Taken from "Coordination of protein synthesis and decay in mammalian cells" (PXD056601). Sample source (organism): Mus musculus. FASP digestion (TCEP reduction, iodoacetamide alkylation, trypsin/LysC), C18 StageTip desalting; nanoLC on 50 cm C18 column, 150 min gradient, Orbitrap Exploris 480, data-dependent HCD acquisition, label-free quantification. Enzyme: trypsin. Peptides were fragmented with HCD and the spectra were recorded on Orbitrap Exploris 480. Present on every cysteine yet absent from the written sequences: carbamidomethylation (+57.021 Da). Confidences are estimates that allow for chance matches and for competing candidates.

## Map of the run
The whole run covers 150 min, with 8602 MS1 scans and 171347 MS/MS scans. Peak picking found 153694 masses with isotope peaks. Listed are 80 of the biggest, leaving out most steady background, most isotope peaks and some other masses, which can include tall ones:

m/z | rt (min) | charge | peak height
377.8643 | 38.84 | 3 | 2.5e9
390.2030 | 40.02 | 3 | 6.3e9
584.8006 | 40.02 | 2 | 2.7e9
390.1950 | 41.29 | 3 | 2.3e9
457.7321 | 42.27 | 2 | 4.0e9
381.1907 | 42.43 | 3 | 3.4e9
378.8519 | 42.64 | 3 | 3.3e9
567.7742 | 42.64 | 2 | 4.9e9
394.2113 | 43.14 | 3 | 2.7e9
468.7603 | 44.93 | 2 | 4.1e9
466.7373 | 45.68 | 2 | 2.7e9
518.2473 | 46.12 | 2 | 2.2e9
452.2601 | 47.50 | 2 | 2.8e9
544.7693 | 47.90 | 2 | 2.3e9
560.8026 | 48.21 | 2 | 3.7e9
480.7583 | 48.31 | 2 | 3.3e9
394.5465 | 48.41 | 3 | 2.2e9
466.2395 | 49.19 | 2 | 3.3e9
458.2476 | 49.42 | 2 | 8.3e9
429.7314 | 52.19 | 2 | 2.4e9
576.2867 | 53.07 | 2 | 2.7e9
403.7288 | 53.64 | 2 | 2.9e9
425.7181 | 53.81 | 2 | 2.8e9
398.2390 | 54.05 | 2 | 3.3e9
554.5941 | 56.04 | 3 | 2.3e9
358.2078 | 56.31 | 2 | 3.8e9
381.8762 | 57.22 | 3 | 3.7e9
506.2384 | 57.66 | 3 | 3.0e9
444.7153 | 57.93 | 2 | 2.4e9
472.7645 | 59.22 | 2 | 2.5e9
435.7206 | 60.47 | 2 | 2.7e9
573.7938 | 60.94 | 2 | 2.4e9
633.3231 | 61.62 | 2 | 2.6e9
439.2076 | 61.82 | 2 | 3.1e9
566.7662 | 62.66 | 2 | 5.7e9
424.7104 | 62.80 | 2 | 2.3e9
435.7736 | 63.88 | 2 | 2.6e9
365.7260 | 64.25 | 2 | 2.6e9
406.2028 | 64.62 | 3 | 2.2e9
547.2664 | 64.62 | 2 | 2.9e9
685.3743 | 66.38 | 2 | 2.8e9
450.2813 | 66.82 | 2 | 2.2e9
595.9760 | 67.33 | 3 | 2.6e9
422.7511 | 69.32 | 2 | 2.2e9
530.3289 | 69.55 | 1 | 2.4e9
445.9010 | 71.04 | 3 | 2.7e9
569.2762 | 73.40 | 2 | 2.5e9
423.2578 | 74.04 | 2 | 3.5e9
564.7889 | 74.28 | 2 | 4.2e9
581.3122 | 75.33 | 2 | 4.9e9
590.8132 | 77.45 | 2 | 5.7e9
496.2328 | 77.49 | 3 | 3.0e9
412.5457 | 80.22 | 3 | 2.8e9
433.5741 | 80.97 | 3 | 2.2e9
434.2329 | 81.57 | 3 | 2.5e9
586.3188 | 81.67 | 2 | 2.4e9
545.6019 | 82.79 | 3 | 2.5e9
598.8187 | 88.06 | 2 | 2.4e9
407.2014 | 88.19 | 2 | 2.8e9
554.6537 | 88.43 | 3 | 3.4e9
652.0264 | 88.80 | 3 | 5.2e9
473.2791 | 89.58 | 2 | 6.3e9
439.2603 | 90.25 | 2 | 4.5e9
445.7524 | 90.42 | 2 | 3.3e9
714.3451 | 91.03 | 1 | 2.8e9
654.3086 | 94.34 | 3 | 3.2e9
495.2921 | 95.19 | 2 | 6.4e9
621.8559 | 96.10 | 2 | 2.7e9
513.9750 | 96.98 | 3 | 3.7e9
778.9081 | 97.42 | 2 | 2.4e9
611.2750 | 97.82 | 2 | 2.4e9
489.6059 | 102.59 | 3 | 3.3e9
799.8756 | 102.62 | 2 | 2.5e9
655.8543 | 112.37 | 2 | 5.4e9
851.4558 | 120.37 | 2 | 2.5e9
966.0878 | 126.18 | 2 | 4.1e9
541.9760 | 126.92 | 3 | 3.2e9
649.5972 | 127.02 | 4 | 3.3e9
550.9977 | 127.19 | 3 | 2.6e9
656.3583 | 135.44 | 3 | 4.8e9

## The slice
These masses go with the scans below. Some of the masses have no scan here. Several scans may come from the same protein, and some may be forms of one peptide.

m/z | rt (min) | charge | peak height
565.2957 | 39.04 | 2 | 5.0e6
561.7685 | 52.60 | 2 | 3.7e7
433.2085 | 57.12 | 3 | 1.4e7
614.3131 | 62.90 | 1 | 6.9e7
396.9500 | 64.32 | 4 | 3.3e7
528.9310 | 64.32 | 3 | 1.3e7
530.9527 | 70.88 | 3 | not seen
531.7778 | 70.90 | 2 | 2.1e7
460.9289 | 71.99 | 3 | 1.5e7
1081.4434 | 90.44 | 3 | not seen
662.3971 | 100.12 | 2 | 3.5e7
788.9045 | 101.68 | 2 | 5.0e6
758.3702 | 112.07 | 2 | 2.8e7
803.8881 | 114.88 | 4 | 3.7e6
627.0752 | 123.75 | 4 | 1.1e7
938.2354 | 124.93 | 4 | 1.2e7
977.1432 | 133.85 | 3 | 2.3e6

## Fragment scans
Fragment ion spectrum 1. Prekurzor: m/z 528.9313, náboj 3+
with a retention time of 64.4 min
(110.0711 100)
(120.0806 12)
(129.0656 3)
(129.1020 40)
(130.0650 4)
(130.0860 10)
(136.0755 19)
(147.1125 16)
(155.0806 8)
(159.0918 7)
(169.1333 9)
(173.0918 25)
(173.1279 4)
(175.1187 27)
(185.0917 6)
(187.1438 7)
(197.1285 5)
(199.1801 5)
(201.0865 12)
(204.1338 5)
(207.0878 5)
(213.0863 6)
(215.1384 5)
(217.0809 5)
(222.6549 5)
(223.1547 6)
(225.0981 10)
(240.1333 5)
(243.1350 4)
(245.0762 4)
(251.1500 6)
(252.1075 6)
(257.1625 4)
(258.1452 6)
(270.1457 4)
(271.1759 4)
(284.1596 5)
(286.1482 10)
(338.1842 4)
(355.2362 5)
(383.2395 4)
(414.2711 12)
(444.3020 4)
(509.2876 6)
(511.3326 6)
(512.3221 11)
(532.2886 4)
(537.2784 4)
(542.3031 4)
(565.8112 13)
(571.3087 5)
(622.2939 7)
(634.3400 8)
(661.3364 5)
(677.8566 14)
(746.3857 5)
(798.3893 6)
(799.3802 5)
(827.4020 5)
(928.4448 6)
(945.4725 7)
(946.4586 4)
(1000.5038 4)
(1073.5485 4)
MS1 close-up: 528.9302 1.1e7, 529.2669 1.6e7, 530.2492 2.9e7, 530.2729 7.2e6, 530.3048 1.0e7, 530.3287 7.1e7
Matches:
* AEDPVKFHEAWQK	99%
Source protein: CTP synthase 2 (Ctps2, P70303)
Interpreted peaks: 110.07 (Imm-H) | 120.08 (Imm-F) | 129.10 (y1-H2O) | 130.09 (y1-NH3) | 147.11 (y1) | 159.09 (Imm-W) | 173.09 (a2) | 201.09 (b2) | 257.16 (y2-H2O) | 258.15 (y2-NH3) | 532.29 (y4) | 537.28 (y8 2+) | 661.34 (y5) | 798.39 (y6) | 1073.55 (y8)

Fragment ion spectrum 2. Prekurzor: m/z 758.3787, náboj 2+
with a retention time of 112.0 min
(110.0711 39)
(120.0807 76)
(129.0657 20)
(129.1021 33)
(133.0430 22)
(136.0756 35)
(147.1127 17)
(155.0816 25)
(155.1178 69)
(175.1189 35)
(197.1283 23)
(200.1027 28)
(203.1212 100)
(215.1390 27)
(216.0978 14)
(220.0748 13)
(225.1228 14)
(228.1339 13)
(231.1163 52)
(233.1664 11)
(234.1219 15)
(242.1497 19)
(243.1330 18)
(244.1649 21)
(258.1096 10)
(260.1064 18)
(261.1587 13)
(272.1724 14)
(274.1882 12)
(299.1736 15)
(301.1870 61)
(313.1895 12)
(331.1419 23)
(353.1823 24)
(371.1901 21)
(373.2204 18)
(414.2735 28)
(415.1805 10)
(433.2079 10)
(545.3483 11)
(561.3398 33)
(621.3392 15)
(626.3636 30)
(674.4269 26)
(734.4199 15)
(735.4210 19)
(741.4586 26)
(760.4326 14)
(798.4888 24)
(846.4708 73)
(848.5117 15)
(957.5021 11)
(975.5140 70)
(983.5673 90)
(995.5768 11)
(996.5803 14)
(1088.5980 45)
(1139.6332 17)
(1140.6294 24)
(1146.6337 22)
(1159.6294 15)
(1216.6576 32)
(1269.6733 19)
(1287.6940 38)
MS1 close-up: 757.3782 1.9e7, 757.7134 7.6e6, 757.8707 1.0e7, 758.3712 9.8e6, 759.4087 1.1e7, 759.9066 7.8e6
Matches: unidentified

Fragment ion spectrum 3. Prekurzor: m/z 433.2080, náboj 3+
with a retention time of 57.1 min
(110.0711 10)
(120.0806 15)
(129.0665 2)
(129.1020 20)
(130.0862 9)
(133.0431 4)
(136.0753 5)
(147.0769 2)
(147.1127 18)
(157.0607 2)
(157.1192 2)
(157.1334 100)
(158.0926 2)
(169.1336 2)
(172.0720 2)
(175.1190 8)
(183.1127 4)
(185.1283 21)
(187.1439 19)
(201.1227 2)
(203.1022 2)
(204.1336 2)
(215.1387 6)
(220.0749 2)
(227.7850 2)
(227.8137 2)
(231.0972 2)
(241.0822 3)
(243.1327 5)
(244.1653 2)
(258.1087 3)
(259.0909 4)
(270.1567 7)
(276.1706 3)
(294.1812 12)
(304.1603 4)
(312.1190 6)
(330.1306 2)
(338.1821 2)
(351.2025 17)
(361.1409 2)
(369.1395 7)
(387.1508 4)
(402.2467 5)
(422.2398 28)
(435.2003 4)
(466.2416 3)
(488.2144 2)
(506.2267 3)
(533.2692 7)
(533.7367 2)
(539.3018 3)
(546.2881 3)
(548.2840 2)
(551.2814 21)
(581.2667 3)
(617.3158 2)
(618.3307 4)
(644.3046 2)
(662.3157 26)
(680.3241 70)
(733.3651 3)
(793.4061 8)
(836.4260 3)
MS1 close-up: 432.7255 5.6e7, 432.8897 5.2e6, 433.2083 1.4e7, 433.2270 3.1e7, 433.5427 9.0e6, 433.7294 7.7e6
Matches:
* TICSSMDKLDK	90%
Source protein: Histidine--tRNA ligase, mitochondrial (Hars2, Q99KK9)
Interpreted peaks: 129.10 (y1-H2O) | 130.09 (y1-NH3) | 133.04 (Imm-C(cam)) | 147.11 (y1) | 187.14 (a2) | 215.14 (b2) | 533.74 (y9-NH3 2+) | 836.43 (y7)

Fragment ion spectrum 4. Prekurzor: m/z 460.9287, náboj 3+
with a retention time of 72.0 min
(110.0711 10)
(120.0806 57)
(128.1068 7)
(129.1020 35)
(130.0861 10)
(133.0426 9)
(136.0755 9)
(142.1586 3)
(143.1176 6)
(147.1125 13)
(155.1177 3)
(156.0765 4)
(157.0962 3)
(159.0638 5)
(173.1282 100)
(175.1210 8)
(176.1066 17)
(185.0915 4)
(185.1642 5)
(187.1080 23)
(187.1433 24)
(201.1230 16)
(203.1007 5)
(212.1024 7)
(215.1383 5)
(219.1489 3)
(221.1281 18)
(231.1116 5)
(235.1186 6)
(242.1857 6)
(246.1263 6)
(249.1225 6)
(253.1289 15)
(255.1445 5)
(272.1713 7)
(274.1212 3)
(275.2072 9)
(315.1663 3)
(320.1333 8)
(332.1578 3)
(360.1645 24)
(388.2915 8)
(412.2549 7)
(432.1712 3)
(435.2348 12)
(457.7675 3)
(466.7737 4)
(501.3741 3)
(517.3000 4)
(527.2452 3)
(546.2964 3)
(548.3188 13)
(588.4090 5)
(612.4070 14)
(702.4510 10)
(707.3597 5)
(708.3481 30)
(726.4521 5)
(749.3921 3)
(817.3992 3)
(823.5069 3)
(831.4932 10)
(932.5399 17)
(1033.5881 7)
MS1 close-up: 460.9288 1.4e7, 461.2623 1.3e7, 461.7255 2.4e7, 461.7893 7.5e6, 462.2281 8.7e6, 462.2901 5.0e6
Matches:
* TVFTTENSILKK	99%
Source protein: CTP synthase 2 (Ctps2, P70303)
Interpreted peaks: 120.08 (Imm-F) | 129.10 (y1-H2O) | 130.09 (y1-NH3) | 147.11 (y1) | 173.13 (a2) | 185.09 (int. TT-H2O) | 201.12 (b2) | 203.10 (int. TT) | 221.13 (int. FT-CO) | 231.11 (int. FT-H2O) | 242.19 (int. LK) | 249.12 (int. FT) | 275.21 (y2) | 315.17 (int. NSI) | 388.29 (y3) | 432.17 (int. TENS) | 457.77 (y8-H2O 2+) | 466.77 (y8 2+) | 501.37 (y4) | 517.30 (y9 2+) | 588.41 (y5) | 702.45 (y6) | 831.49 (y7) | 932.54 (y8) | 1033.59 (y9)

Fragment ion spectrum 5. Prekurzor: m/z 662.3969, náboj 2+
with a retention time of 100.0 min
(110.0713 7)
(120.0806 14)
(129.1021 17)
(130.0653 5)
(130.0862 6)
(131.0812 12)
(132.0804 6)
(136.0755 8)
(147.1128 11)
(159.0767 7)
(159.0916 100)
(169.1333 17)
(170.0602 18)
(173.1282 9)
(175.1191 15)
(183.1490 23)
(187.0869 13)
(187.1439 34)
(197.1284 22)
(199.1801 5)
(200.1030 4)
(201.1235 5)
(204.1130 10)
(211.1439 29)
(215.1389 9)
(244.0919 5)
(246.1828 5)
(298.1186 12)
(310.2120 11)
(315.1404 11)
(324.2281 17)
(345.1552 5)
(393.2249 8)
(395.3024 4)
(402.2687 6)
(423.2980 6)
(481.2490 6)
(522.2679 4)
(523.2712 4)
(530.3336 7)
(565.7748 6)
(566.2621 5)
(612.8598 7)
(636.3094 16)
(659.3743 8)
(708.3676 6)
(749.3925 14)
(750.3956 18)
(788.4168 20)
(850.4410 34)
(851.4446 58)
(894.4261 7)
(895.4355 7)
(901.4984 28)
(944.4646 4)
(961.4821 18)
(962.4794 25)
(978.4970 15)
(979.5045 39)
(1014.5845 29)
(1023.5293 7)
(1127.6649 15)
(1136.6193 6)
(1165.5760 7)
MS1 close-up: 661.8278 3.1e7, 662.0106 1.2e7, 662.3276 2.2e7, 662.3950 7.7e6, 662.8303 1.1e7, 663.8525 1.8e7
Matches:
* VPLLLEEQGVVK	99%
Source protein: CTP synthase 2 (Ctps2, P70303)
Interpreted peaks: 129.10 (y1-H2O) | 130.09 (y1-NH3) | 147.11 (y1) | 169.13 (a2) | 197.13 (b2) | 246.18 (y2) | 310.21 (b3) | 324.23 (int. PLL) | 395.30 (a4) | 402.27 (y4) | 423.30 (b4) | 530.33 (y5) | 612.86 (y11 2+) | 659.37 (y6) | 788.42 (y7) | 901.50 (y8) | 1014.58 (y9) | 1127.66 (y10)
Probably co-isolated: SAWQTLNEFAR, charge 2, m/z 661.83; its peaks: 159.08 (b2) | 175.12 (y1) | 345.16 (b3) | 393.22 (y3) | 522.27 (y4) | 636.31 (y5) | 749.39 (y6) | 850.44 (y7) | 978.50 (y8)

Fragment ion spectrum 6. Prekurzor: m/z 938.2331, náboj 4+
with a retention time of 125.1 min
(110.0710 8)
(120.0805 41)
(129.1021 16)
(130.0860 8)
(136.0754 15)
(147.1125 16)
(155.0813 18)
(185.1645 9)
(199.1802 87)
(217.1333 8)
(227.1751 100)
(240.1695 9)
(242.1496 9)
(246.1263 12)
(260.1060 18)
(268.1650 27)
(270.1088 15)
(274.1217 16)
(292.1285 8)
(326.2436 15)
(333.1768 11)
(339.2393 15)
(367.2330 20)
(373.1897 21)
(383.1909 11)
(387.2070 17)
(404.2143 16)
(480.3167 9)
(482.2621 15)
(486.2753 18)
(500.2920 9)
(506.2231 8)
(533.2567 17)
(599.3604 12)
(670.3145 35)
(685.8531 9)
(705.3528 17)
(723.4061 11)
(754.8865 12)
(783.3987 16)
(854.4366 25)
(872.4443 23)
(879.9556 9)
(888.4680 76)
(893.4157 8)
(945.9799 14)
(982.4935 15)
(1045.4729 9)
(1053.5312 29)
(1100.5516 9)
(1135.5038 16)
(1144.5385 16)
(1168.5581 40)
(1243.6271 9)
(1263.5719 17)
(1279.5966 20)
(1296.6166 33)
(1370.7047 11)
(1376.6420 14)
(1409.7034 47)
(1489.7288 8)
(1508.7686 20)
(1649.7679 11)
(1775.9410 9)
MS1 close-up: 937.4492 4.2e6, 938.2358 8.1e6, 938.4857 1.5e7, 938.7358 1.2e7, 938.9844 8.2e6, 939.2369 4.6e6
Matches:
* ILVCLLQGSRDDVSGFVDPGLVLQDAQALHEAGEK	99%
Source protein: Annexin A8 (Anxa8, O35640)
Interpreted peaks: 110.07 (Imm-H) | 120.08 (Imm-F) | 129.10 (y1-H2O) | 130.09 (y1-NH3) | 147.11 (y1) | 155.08 (int. PG) | 199.18 (a2) | 227.18 (b2) | 242.15 (int. LQ) | 246.13 (int. CL-CO) | 260.11 (int. VC) | 268.17 (int. PGL) | 270.11 (int. DPG) | 274.12 (int. CL) | 292.13 (int. SGF) | 326.24 (b3) | 333.18 (y3) | 367.23 (int. PGLV) | 373.19 (int. LVC) | 383.19 (int. DPGL) | 387.21 (int. CLL) | 404.21 (y4) | 480.32 (int. PGLVL) | 486.28 (b4) | 533.26 (y5) | 599.36 (b5) | 670.31 (y6) | 685.85 (b12 2+) | 705.35 (y13 2+) | 754.89 (y14 2+) | 783.40 (y7) | 854.44 (y8) | 872.44 (b16-NH3 2+) | 879.96 (y17-NH3 2+) | 888.47 (y17 2+) | 945.98 (y18 2+) | 982.49 (y9) | 1053.53 (y10) | 1168.56 (y11) | 1279.60 (y12-NH3) | 1296.62 (y12) | 1370.70 (b12) | 1409.70 (y13) | 1508.77 (y14) | 1775.94 (y17)

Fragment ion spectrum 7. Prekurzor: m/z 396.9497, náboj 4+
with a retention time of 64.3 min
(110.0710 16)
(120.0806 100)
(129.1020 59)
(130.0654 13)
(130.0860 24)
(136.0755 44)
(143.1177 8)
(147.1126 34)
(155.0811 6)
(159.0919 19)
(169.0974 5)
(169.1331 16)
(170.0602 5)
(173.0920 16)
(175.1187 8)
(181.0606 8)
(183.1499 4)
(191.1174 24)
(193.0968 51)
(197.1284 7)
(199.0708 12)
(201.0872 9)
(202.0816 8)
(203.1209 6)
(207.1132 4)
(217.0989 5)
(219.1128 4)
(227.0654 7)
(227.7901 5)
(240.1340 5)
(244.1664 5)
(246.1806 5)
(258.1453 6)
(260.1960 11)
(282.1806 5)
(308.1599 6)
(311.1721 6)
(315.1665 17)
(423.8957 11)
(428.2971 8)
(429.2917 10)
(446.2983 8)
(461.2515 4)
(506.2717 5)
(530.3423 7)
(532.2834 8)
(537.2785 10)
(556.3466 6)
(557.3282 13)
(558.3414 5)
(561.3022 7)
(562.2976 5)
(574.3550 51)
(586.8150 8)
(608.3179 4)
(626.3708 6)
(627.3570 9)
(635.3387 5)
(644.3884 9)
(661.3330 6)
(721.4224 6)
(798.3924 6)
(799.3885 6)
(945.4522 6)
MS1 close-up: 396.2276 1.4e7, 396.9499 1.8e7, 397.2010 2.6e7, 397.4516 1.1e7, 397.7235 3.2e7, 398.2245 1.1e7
The same neutral mass as scan 1, in a different charge state and at about the same time. Shared peaks include scan 1's b2, y1, y4, y5, y6 and y8 2+.
Matches:
* AEDPVKFHEAWQK	99%
Source protein: CTP synthase 2 (Ctps2, P70303)
Interpreted peaks: 110.07 (Imm-H) | 120.08 (Imm-F) | 129.10 (y1-H2O) | 130.09 (y1-NH3) | 147.11 (y1) | 159.09 (Imm-W) | 173.09 (a2) | 201.09 (b2) | 258.15 (y2-NH3) | 423.90 (y10 3+) | 461.25 (y3) | 532.28 (y4) | 537.28 (y8 2+) | 586.82 (y9 2+) | 635.34 (y10 2+) | 661.33 (y5) | 798.39 (y6) | 945.45 (y7)

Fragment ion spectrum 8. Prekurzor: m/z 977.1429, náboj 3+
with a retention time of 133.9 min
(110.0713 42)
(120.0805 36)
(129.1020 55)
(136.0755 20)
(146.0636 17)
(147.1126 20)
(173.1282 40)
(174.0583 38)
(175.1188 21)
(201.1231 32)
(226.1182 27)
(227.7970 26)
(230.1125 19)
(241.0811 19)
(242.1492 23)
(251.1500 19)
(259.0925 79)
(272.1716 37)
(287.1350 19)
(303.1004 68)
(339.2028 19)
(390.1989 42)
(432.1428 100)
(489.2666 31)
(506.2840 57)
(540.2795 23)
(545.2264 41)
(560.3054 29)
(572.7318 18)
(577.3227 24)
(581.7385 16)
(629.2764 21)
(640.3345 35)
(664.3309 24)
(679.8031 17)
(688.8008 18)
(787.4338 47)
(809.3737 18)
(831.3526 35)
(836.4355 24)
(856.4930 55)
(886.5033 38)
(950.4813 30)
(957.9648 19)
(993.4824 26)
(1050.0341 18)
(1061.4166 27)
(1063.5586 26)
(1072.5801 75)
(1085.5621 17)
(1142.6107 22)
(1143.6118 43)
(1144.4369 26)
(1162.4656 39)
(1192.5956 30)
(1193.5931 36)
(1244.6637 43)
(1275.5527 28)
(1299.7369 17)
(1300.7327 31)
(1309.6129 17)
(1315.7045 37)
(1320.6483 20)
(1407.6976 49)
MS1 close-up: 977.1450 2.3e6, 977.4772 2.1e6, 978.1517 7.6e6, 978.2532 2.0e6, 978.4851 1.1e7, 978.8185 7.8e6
Matches:
* (+42.01)-MEELSQALASSFSVSQELNSTAAPHPR	90%
Source protein: Snurportin-1 (Snupn, Q80W37)
Interpreted peaks: 110.07 (Imm-H) | 120.08 (Imm-F) | 146.06 (a1) | 174.06 (b1) | 175.12 (y1) | 272.17 (y2) | 287.14 (int. SQA) | 303.10 (b2) | 432.14 (b3) | 506.28 (y4) | 545.23 (b4) | 577.32 (y5) | 831.35 (b7) | 836.44 (y8) | 950.48 (y9) | 957.96 (y18 2+) | 993.48 (y19 2+) | 1050.03 (y20 2+) | 1063.56 (y10) | 1085.56 (y21 2+) | 1192.60 (y11) | 1193.59 (y11 M+1) | 1320.65 (y12) | 1407.70 (y13)

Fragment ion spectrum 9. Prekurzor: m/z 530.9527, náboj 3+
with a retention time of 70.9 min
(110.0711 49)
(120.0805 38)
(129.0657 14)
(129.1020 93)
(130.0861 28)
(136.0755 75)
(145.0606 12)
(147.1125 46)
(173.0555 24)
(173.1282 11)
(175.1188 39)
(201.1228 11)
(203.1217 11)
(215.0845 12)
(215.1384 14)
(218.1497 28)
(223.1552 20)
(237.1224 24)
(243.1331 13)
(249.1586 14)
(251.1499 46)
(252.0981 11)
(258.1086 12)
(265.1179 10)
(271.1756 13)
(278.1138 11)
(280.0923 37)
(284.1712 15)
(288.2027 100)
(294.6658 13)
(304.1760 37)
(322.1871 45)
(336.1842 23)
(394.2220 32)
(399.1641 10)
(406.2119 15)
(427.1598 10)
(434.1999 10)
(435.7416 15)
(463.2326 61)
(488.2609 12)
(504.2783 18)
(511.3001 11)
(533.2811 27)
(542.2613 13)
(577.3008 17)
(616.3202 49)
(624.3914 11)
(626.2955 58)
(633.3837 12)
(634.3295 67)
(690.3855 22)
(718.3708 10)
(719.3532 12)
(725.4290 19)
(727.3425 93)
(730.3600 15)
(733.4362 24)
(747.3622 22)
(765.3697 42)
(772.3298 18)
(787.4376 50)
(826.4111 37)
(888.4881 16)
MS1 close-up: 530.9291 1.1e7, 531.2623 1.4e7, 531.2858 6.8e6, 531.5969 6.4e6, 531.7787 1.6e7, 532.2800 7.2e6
Matches:
* IVCRSSTPIEMAVK	85%
Source protein: CTP synthase 2 (Ctps2, P70303)
Interpreted peaks: 129.10 (y1-H2O) | 130.09 (y1-NH3) | 147.11 (y1) | 394.22 (y7 2+) | 435.74 (y8-H2O 2+) | 488.26 (y9 2+) | 577.30 (y5) | 616.32 (b5) | 690.39 (y6) | 787.44 (y7) | 888.49 (y8)

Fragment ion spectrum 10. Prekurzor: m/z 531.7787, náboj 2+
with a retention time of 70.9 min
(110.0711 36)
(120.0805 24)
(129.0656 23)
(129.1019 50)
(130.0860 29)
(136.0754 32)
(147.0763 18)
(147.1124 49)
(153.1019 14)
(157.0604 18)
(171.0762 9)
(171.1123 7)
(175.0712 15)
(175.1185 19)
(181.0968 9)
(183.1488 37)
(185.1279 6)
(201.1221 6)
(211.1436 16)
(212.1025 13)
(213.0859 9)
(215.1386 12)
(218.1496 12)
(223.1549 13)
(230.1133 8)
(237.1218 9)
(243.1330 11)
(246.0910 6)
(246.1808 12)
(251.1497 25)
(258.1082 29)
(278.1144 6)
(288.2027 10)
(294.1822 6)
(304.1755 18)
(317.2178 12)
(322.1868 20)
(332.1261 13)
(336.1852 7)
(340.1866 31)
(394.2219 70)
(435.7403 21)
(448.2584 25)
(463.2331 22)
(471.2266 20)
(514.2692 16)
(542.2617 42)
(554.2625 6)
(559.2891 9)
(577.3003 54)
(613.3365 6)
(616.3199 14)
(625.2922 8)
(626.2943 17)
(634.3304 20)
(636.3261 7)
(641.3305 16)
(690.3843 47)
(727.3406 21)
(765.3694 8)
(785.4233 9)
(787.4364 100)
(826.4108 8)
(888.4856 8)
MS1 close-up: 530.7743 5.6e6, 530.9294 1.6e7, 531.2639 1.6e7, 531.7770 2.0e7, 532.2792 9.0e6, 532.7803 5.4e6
Relative to scan 9, this peptide measures about 528.29 Da lighter. Shared peaks include scan 9's y1, y5, y6, y7, y7 2+ and y8.
Matches:
* SSTPIEMAVK	99%
Source protein: CTP synthase 2 (Ctps2, P70303)
Interpreted peaks: 129.10 (y1-H2O) | 130.09 (y1-NH3) | 147.08 (a2) | 147.11 (y1) | 157.06 (b2-H2O) | 171.11 (int. AV) | 175.07 (b2) | 183.15 (int. PI-CO) | 211.14 (int. PI) | 215.14 (int. IE-CO) | 243.13 (int. IE) | 246.18 (y2) | 258.11 (b3-H2O) | 317.22 (y3) | 332.13 (int. EMA) | 340.19 (int. PIE) | 394.22 (y7 2+) | 435.74 (y8-H2O 2+) | 448.26 (y4) | 471.23 (int. PIEM) | 542.26 (int. PIEMA) | 559.29 (y5-H2O) | 577.30 (y5) | 641.33 (int. PIEMAV) | 690.38 (y6) | 787.44 (y7) | 888.49 (y8)
Probably co-isolated: HLAPGGTMVTYGGMAK, charge 3, m/z 530.93; its peaks: 218.15 (y2) | 251.15 (b2) | 322.19 (b3) | 463.23 (y5) | 626.29 (y6) | 634.33 (b7) | 727.34 (y7) | 765.37 (b8) | 826.41 (y8)

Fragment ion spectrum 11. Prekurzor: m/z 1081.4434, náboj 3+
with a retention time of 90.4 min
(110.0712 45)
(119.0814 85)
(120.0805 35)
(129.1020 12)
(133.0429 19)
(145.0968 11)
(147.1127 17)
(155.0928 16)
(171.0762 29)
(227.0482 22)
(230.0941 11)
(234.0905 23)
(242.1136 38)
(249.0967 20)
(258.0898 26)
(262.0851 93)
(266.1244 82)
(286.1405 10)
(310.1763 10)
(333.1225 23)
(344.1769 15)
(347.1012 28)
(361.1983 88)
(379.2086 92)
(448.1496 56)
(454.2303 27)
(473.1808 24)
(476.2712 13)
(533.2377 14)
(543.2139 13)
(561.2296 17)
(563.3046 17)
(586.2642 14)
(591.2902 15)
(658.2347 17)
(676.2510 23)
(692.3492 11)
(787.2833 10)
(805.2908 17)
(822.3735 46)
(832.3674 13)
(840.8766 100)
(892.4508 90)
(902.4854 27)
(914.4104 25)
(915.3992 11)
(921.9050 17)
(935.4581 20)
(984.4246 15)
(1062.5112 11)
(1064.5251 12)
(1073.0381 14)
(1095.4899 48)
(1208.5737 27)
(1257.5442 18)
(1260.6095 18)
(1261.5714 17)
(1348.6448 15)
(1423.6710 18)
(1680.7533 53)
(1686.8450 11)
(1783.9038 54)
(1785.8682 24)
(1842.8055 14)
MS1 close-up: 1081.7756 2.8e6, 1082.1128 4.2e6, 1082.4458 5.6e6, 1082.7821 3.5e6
Matches: no confident match

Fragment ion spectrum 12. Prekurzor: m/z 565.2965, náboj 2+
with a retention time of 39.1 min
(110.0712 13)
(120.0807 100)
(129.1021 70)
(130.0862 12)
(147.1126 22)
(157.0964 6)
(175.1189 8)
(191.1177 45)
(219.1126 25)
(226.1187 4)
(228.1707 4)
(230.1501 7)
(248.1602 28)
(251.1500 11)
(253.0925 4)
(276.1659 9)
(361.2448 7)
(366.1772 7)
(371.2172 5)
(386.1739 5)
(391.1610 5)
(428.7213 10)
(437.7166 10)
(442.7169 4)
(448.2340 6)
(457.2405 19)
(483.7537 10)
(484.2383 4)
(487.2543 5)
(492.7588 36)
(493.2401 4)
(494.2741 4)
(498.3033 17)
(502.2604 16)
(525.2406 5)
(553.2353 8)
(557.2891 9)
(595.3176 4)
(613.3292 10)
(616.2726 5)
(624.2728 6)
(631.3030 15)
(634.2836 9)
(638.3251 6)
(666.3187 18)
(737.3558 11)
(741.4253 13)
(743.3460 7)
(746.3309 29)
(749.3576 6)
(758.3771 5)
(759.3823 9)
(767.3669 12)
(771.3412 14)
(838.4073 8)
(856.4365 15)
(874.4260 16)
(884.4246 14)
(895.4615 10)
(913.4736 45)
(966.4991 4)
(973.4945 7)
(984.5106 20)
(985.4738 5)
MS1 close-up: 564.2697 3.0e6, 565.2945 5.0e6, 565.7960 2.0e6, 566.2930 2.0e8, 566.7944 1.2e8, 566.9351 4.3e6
Matches:
* GVVKDEPETR	99%
Source protein: Insulin-like growth factor 1 receptor (Igf1r, Q60751)
Interpreted peaks: 129.10 (a2) | 157.10 (b2) | 175.12 (y1) | 228.17 (a3) | 276.17 (y2) | 437.72 (y7 2+) | 487.25 (y8 2+) | 502.26 (y4) | 631.30 (y5) | 746.33 (y6) | 874.43 (y7) | 973.49 (y8)
Probably co-isolated: FAGDKDHLTK, charge 2, m/z 566.29; its peaks: 147.11 (y1) | 219.11 (b2) | 248.16 (y2) | 361.24 (y3) | 391.16 (b4) | 498.30 (y4) | 613.33 (y5) | 634.28 (b6) | 741.43 (y6) | 771.34 (b7) | 884.42 (b8) | 913.47 (y8) | 984.51 (y9) | 985.47 (b9)

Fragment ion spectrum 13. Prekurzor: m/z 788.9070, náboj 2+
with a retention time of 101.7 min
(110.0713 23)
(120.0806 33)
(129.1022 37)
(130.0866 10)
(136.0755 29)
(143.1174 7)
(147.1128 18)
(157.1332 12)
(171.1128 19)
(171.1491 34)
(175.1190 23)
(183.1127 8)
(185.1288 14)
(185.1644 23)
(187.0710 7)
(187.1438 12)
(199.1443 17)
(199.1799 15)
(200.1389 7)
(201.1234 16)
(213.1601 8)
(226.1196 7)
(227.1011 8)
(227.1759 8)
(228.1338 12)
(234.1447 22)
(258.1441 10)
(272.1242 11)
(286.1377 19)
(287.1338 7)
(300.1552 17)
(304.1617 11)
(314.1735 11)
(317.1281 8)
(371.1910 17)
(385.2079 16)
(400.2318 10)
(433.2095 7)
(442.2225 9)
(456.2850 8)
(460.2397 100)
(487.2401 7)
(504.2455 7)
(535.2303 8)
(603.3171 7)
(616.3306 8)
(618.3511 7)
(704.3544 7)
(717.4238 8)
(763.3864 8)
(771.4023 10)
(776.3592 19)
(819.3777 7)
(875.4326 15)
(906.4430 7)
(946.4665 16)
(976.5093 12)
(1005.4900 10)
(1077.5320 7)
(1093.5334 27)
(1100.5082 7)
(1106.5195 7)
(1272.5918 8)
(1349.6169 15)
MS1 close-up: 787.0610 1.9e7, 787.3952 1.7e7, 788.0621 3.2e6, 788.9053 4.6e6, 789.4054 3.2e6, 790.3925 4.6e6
Matches:
* VVDGIFAVCGVPESK	99%
Source protein: Histidine--tRNA ligase, mitochondrial (Hars2, Q99KK9)
Interpreted peaks: 120.08 (Imm-F) | 129.10 (y1-H2O) | 130.09 (y1-NH3) | 147.11 (y1) | 171.15 (a2) | 199.14 (b2) | 234.14 (y2) | 272.12 (int. VDG) | 286.14 (int. DGI) | 314.17 (b3) | 317.13 (int. VCG) | 371.19 (b4) | 385.21 (int. VDGI) | 433.21 (int. DGIF) | 460.24 (y4) | 616.33 (y6) | 776.36 (y7) | 875.43 (y8) | 946.47 (y9) | 1093.53 (y10)

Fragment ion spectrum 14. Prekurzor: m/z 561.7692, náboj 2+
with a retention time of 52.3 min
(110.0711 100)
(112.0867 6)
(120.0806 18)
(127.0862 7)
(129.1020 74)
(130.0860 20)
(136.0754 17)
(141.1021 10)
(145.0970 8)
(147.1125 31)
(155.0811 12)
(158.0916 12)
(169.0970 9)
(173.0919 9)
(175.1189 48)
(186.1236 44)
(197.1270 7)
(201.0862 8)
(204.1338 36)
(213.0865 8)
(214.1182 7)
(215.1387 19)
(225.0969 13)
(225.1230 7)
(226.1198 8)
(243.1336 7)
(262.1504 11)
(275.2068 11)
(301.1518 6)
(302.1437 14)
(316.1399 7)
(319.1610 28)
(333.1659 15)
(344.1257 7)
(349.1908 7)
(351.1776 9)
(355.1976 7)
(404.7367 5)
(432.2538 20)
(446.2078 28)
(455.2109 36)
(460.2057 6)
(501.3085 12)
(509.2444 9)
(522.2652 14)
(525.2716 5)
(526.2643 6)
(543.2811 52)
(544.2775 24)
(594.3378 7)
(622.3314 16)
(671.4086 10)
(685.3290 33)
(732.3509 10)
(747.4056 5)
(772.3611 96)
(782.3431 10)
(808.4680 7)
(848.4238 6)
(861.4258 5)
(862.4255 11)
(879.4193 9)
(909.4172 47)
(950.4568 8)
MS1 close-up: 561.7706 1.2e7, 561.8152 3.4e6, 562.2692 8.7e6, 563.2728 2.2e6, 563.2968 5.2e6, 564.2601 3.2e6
Matches:
* NVHSYFAER	98%
Source protein: Annexin A8 (Anxa8, O35640)
Interpreted peaks: 110.07 (Imm-H) | 112.09 (Imm-R-NH3) | 120.08 (Imm-F) | 136.08 (Imm-Y) | 158.09 (y1-NH3) | 173.09 (int. AE-CO) | 175.12 (y1) | 186.12 (a2) | 201.09 (int. AE) | 214.12 (b2) | 225.10 (int. HS) | 333.17 (b3-H2O) | 351.18 (b3) | 446.21 (y7-H2O 2+) | 455.21 (y7 2+) | 522.27 (y4) | 685.33 (y5) | 772.36 (y6) | 909.42 (y7)

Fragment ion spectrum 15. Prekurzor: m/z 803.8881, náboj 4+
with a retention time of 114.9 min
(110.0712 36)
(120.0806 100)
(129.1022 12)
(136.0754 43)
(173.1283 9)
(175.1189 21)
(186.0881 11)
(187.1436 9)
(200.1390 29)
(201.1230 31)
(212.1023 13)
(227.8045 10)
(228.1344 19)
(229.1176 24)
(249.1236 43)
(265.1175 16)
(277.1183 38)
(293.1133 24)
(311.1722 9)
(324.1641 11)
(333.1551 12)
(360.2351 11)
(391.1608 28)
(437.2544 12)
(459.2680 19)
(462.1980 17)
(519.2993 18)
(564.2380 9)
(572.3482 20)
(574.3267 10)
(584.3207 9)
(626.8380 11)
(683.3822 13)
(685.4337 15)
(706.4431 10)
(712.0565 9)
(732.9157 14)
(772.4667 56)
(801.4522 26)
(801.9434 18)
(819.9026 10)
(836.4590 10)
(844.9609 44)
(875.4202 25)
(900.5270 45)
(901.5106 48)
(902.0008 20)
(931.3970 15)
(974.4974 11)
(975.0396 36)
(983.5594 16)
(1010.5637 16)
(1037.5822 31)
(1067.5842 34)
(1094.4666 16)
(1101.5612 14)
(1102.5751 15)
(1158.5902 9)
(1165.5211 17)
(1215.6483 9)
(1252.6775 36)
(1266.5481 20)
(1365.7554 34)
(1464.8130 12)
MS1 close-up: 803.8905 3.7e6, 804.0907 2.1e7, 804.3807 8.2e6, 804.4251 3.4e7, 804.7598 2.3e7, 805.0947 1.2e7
Matches:
* YEVNPNLINQFENKDLCFVGEDVDGKR	60%
Source protein: CTP synthase 2 (Ctps2, P70303), if the peptide is right
Interpreted peaks: 120.08 (Imm-F) | 136.08 (Imm-Y) | 175.12 (y1) | 265.12 (a2) | 293.11 (b2) | 360.24 (y3) | 574.33 (y5) | 875.42 (y8) | 974.50 (y9)
Probably co-isolated: FENAFLSHVISQHQSLLGNIR, charge 3, m/z 804.09; its peaks: 277.12 (b2) | 391.16 (b3) | 459.27 (y4) | 462.20 (b4) | 572.35 (y5) | 685.43 (y6) | 772.47 (y7) | 900.53 (y8) | 1037.58 (y9) | 1158.59 (b10) | 1252.68 (y11) | 1365.76 (y12)

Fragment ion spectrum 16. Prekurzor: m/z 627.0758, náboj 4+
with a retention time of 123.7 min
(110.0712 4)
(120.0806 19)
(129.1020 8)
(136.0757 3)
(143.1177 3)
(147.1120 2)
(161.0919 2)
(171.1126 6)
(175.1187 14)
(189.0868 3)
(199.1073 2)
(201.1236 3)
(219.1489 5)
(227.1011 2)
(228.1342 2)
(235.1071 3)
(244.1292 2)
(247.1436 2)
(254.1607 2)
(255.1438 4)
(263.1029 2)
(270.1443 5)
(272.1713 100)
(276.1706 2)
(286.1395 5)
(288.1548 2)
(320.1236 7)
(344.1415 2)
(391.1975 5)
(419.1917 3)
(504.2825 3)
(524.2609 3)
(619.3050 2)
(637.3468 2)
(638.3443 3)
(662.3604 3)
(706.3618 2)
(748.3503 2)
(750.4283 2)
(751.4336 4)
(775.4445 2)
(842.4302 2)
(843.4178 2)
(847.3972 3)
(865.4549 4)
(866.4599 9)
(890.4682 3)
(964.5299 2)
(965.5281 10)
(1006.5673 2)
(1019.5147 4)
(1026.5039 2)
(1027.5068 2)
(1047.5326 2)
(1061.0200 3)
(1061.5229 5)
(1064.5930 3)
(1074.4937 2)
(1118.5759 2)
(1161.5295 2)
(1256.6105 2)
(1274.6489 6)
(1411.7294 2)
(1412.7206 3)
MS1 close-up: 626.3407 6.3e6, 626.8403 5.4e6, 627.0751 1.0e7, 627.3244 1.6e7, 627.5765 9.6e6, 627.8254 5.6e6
Matches:
* IGDFVQYHGGISLVEDLFKDPR	90%
Source protein: Histidine--tRNA ligase, mitochondrial (Hars2, Q99KK9)
Interpreted peaks: 110.07 (Imm-H) | 120.08 (Imm-F) | 136.08 (Imm-Y) | 143.12 (a2) | 171.11 (b2) | 175.12 (y1) | 201.12 (int. IS) | 219.15 (int. FV-CO) | 228.13 (int. VQ) | 235.11 (int. DF-CO) | 244.13 (int. KD) | 247.14 (int. FV) | 254.16 (y2-H2O) | 255.14 (y2-NH3) | 263.10 (int. DF) | 272.17 (y2) | 276.17 (int. FK) | 286.14 (b3) | 320.12 (int. GDF) | 391.20 (int. VQY) | 419.19 (int. GDFV) | 504.28 (int. DLFK) | 662.36 (y5) | 775.44 (y6) | 890.47 (y7) | 1019.51 (y8) | 1074.49 (b10) | 1118.58 (y9) | 1256.61 (b12-H2O)
Probably co-isolated: TSVVDLLYWR, charge 2, m/z 626.34; its peaks: 189.09 (b2) | 288.15 (b3) | 524.26 (y3) | 637.35 (y4) | 750.43 (y5) | 865.45 (y6) | 964.53 (y7)

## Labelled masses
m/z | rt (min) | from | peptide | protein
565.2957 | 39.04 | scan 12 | GVVKDEPETR | Igf1r
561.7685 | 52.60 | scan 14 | NVHSYFAER | Anxa8
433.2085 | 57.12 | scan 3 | TICSSMDKLDK | Hars2
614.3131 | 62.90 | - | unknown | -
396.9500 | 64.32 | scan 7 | AEDPVKFHEAWQK | Ctps2
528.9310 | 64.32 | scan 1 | AEDPVKFHEAWQK | Ctps2
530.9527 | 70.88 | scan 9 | IVCRSSTPIEMAVK | Ctps2
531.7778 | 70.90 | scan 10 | SSTPIEMAVK | Ctps2
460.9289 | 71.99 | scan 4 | TVFTTENSILKK | Ctps2
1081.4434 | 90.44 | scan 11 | unknown | -
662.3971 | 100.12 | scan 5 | VPLLLEEQGVVK | Ctps2
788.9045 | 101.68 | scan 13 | VVDGIFAVCGVPESK | Hars2
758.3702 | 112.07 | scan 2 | unknown | -
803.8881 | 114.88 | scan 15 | YEVNPNLINQFENKDLCFVGEDVDGKR (uncertain) | Ctps2, if the peptide is right
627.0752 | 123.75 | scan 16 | IGDFVQYHGGISLVEDLFKDPR | Hars2
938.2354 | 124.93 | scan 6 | ILVCLLQGSRDDVSGFVDPGLVLQDAQALHEAGEK | Anxa8
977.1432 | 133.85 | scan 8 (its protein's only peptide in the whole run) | (+42.01)-MEELSQALASSFSVSQELNSTAAPHPR | Snupn (rests on one peptide)

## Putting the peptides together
- Scans 1, 4, 5, 7, 9 and 10: 5 peptides of CTP synthase 2 (Ctps2, P70303). These scans cover residues 214-227, 253-264, 348-360 and 455-466 of its 586 residues. Scan 15 may belong here too.
- Scans 3, 13 and 16: 3 peptides of Histidine--tRNA ligase, mitochondrial (Hars2, Q99KK9). These scans cover residues 216-230, 233-243 and 267-288 of its 505 residues.
- Scans 6 and 14: 2 peptides of Annexin A8 (Anxa8, O35640). These scans cover residues 158-192 and 253-261 of its 327 residues.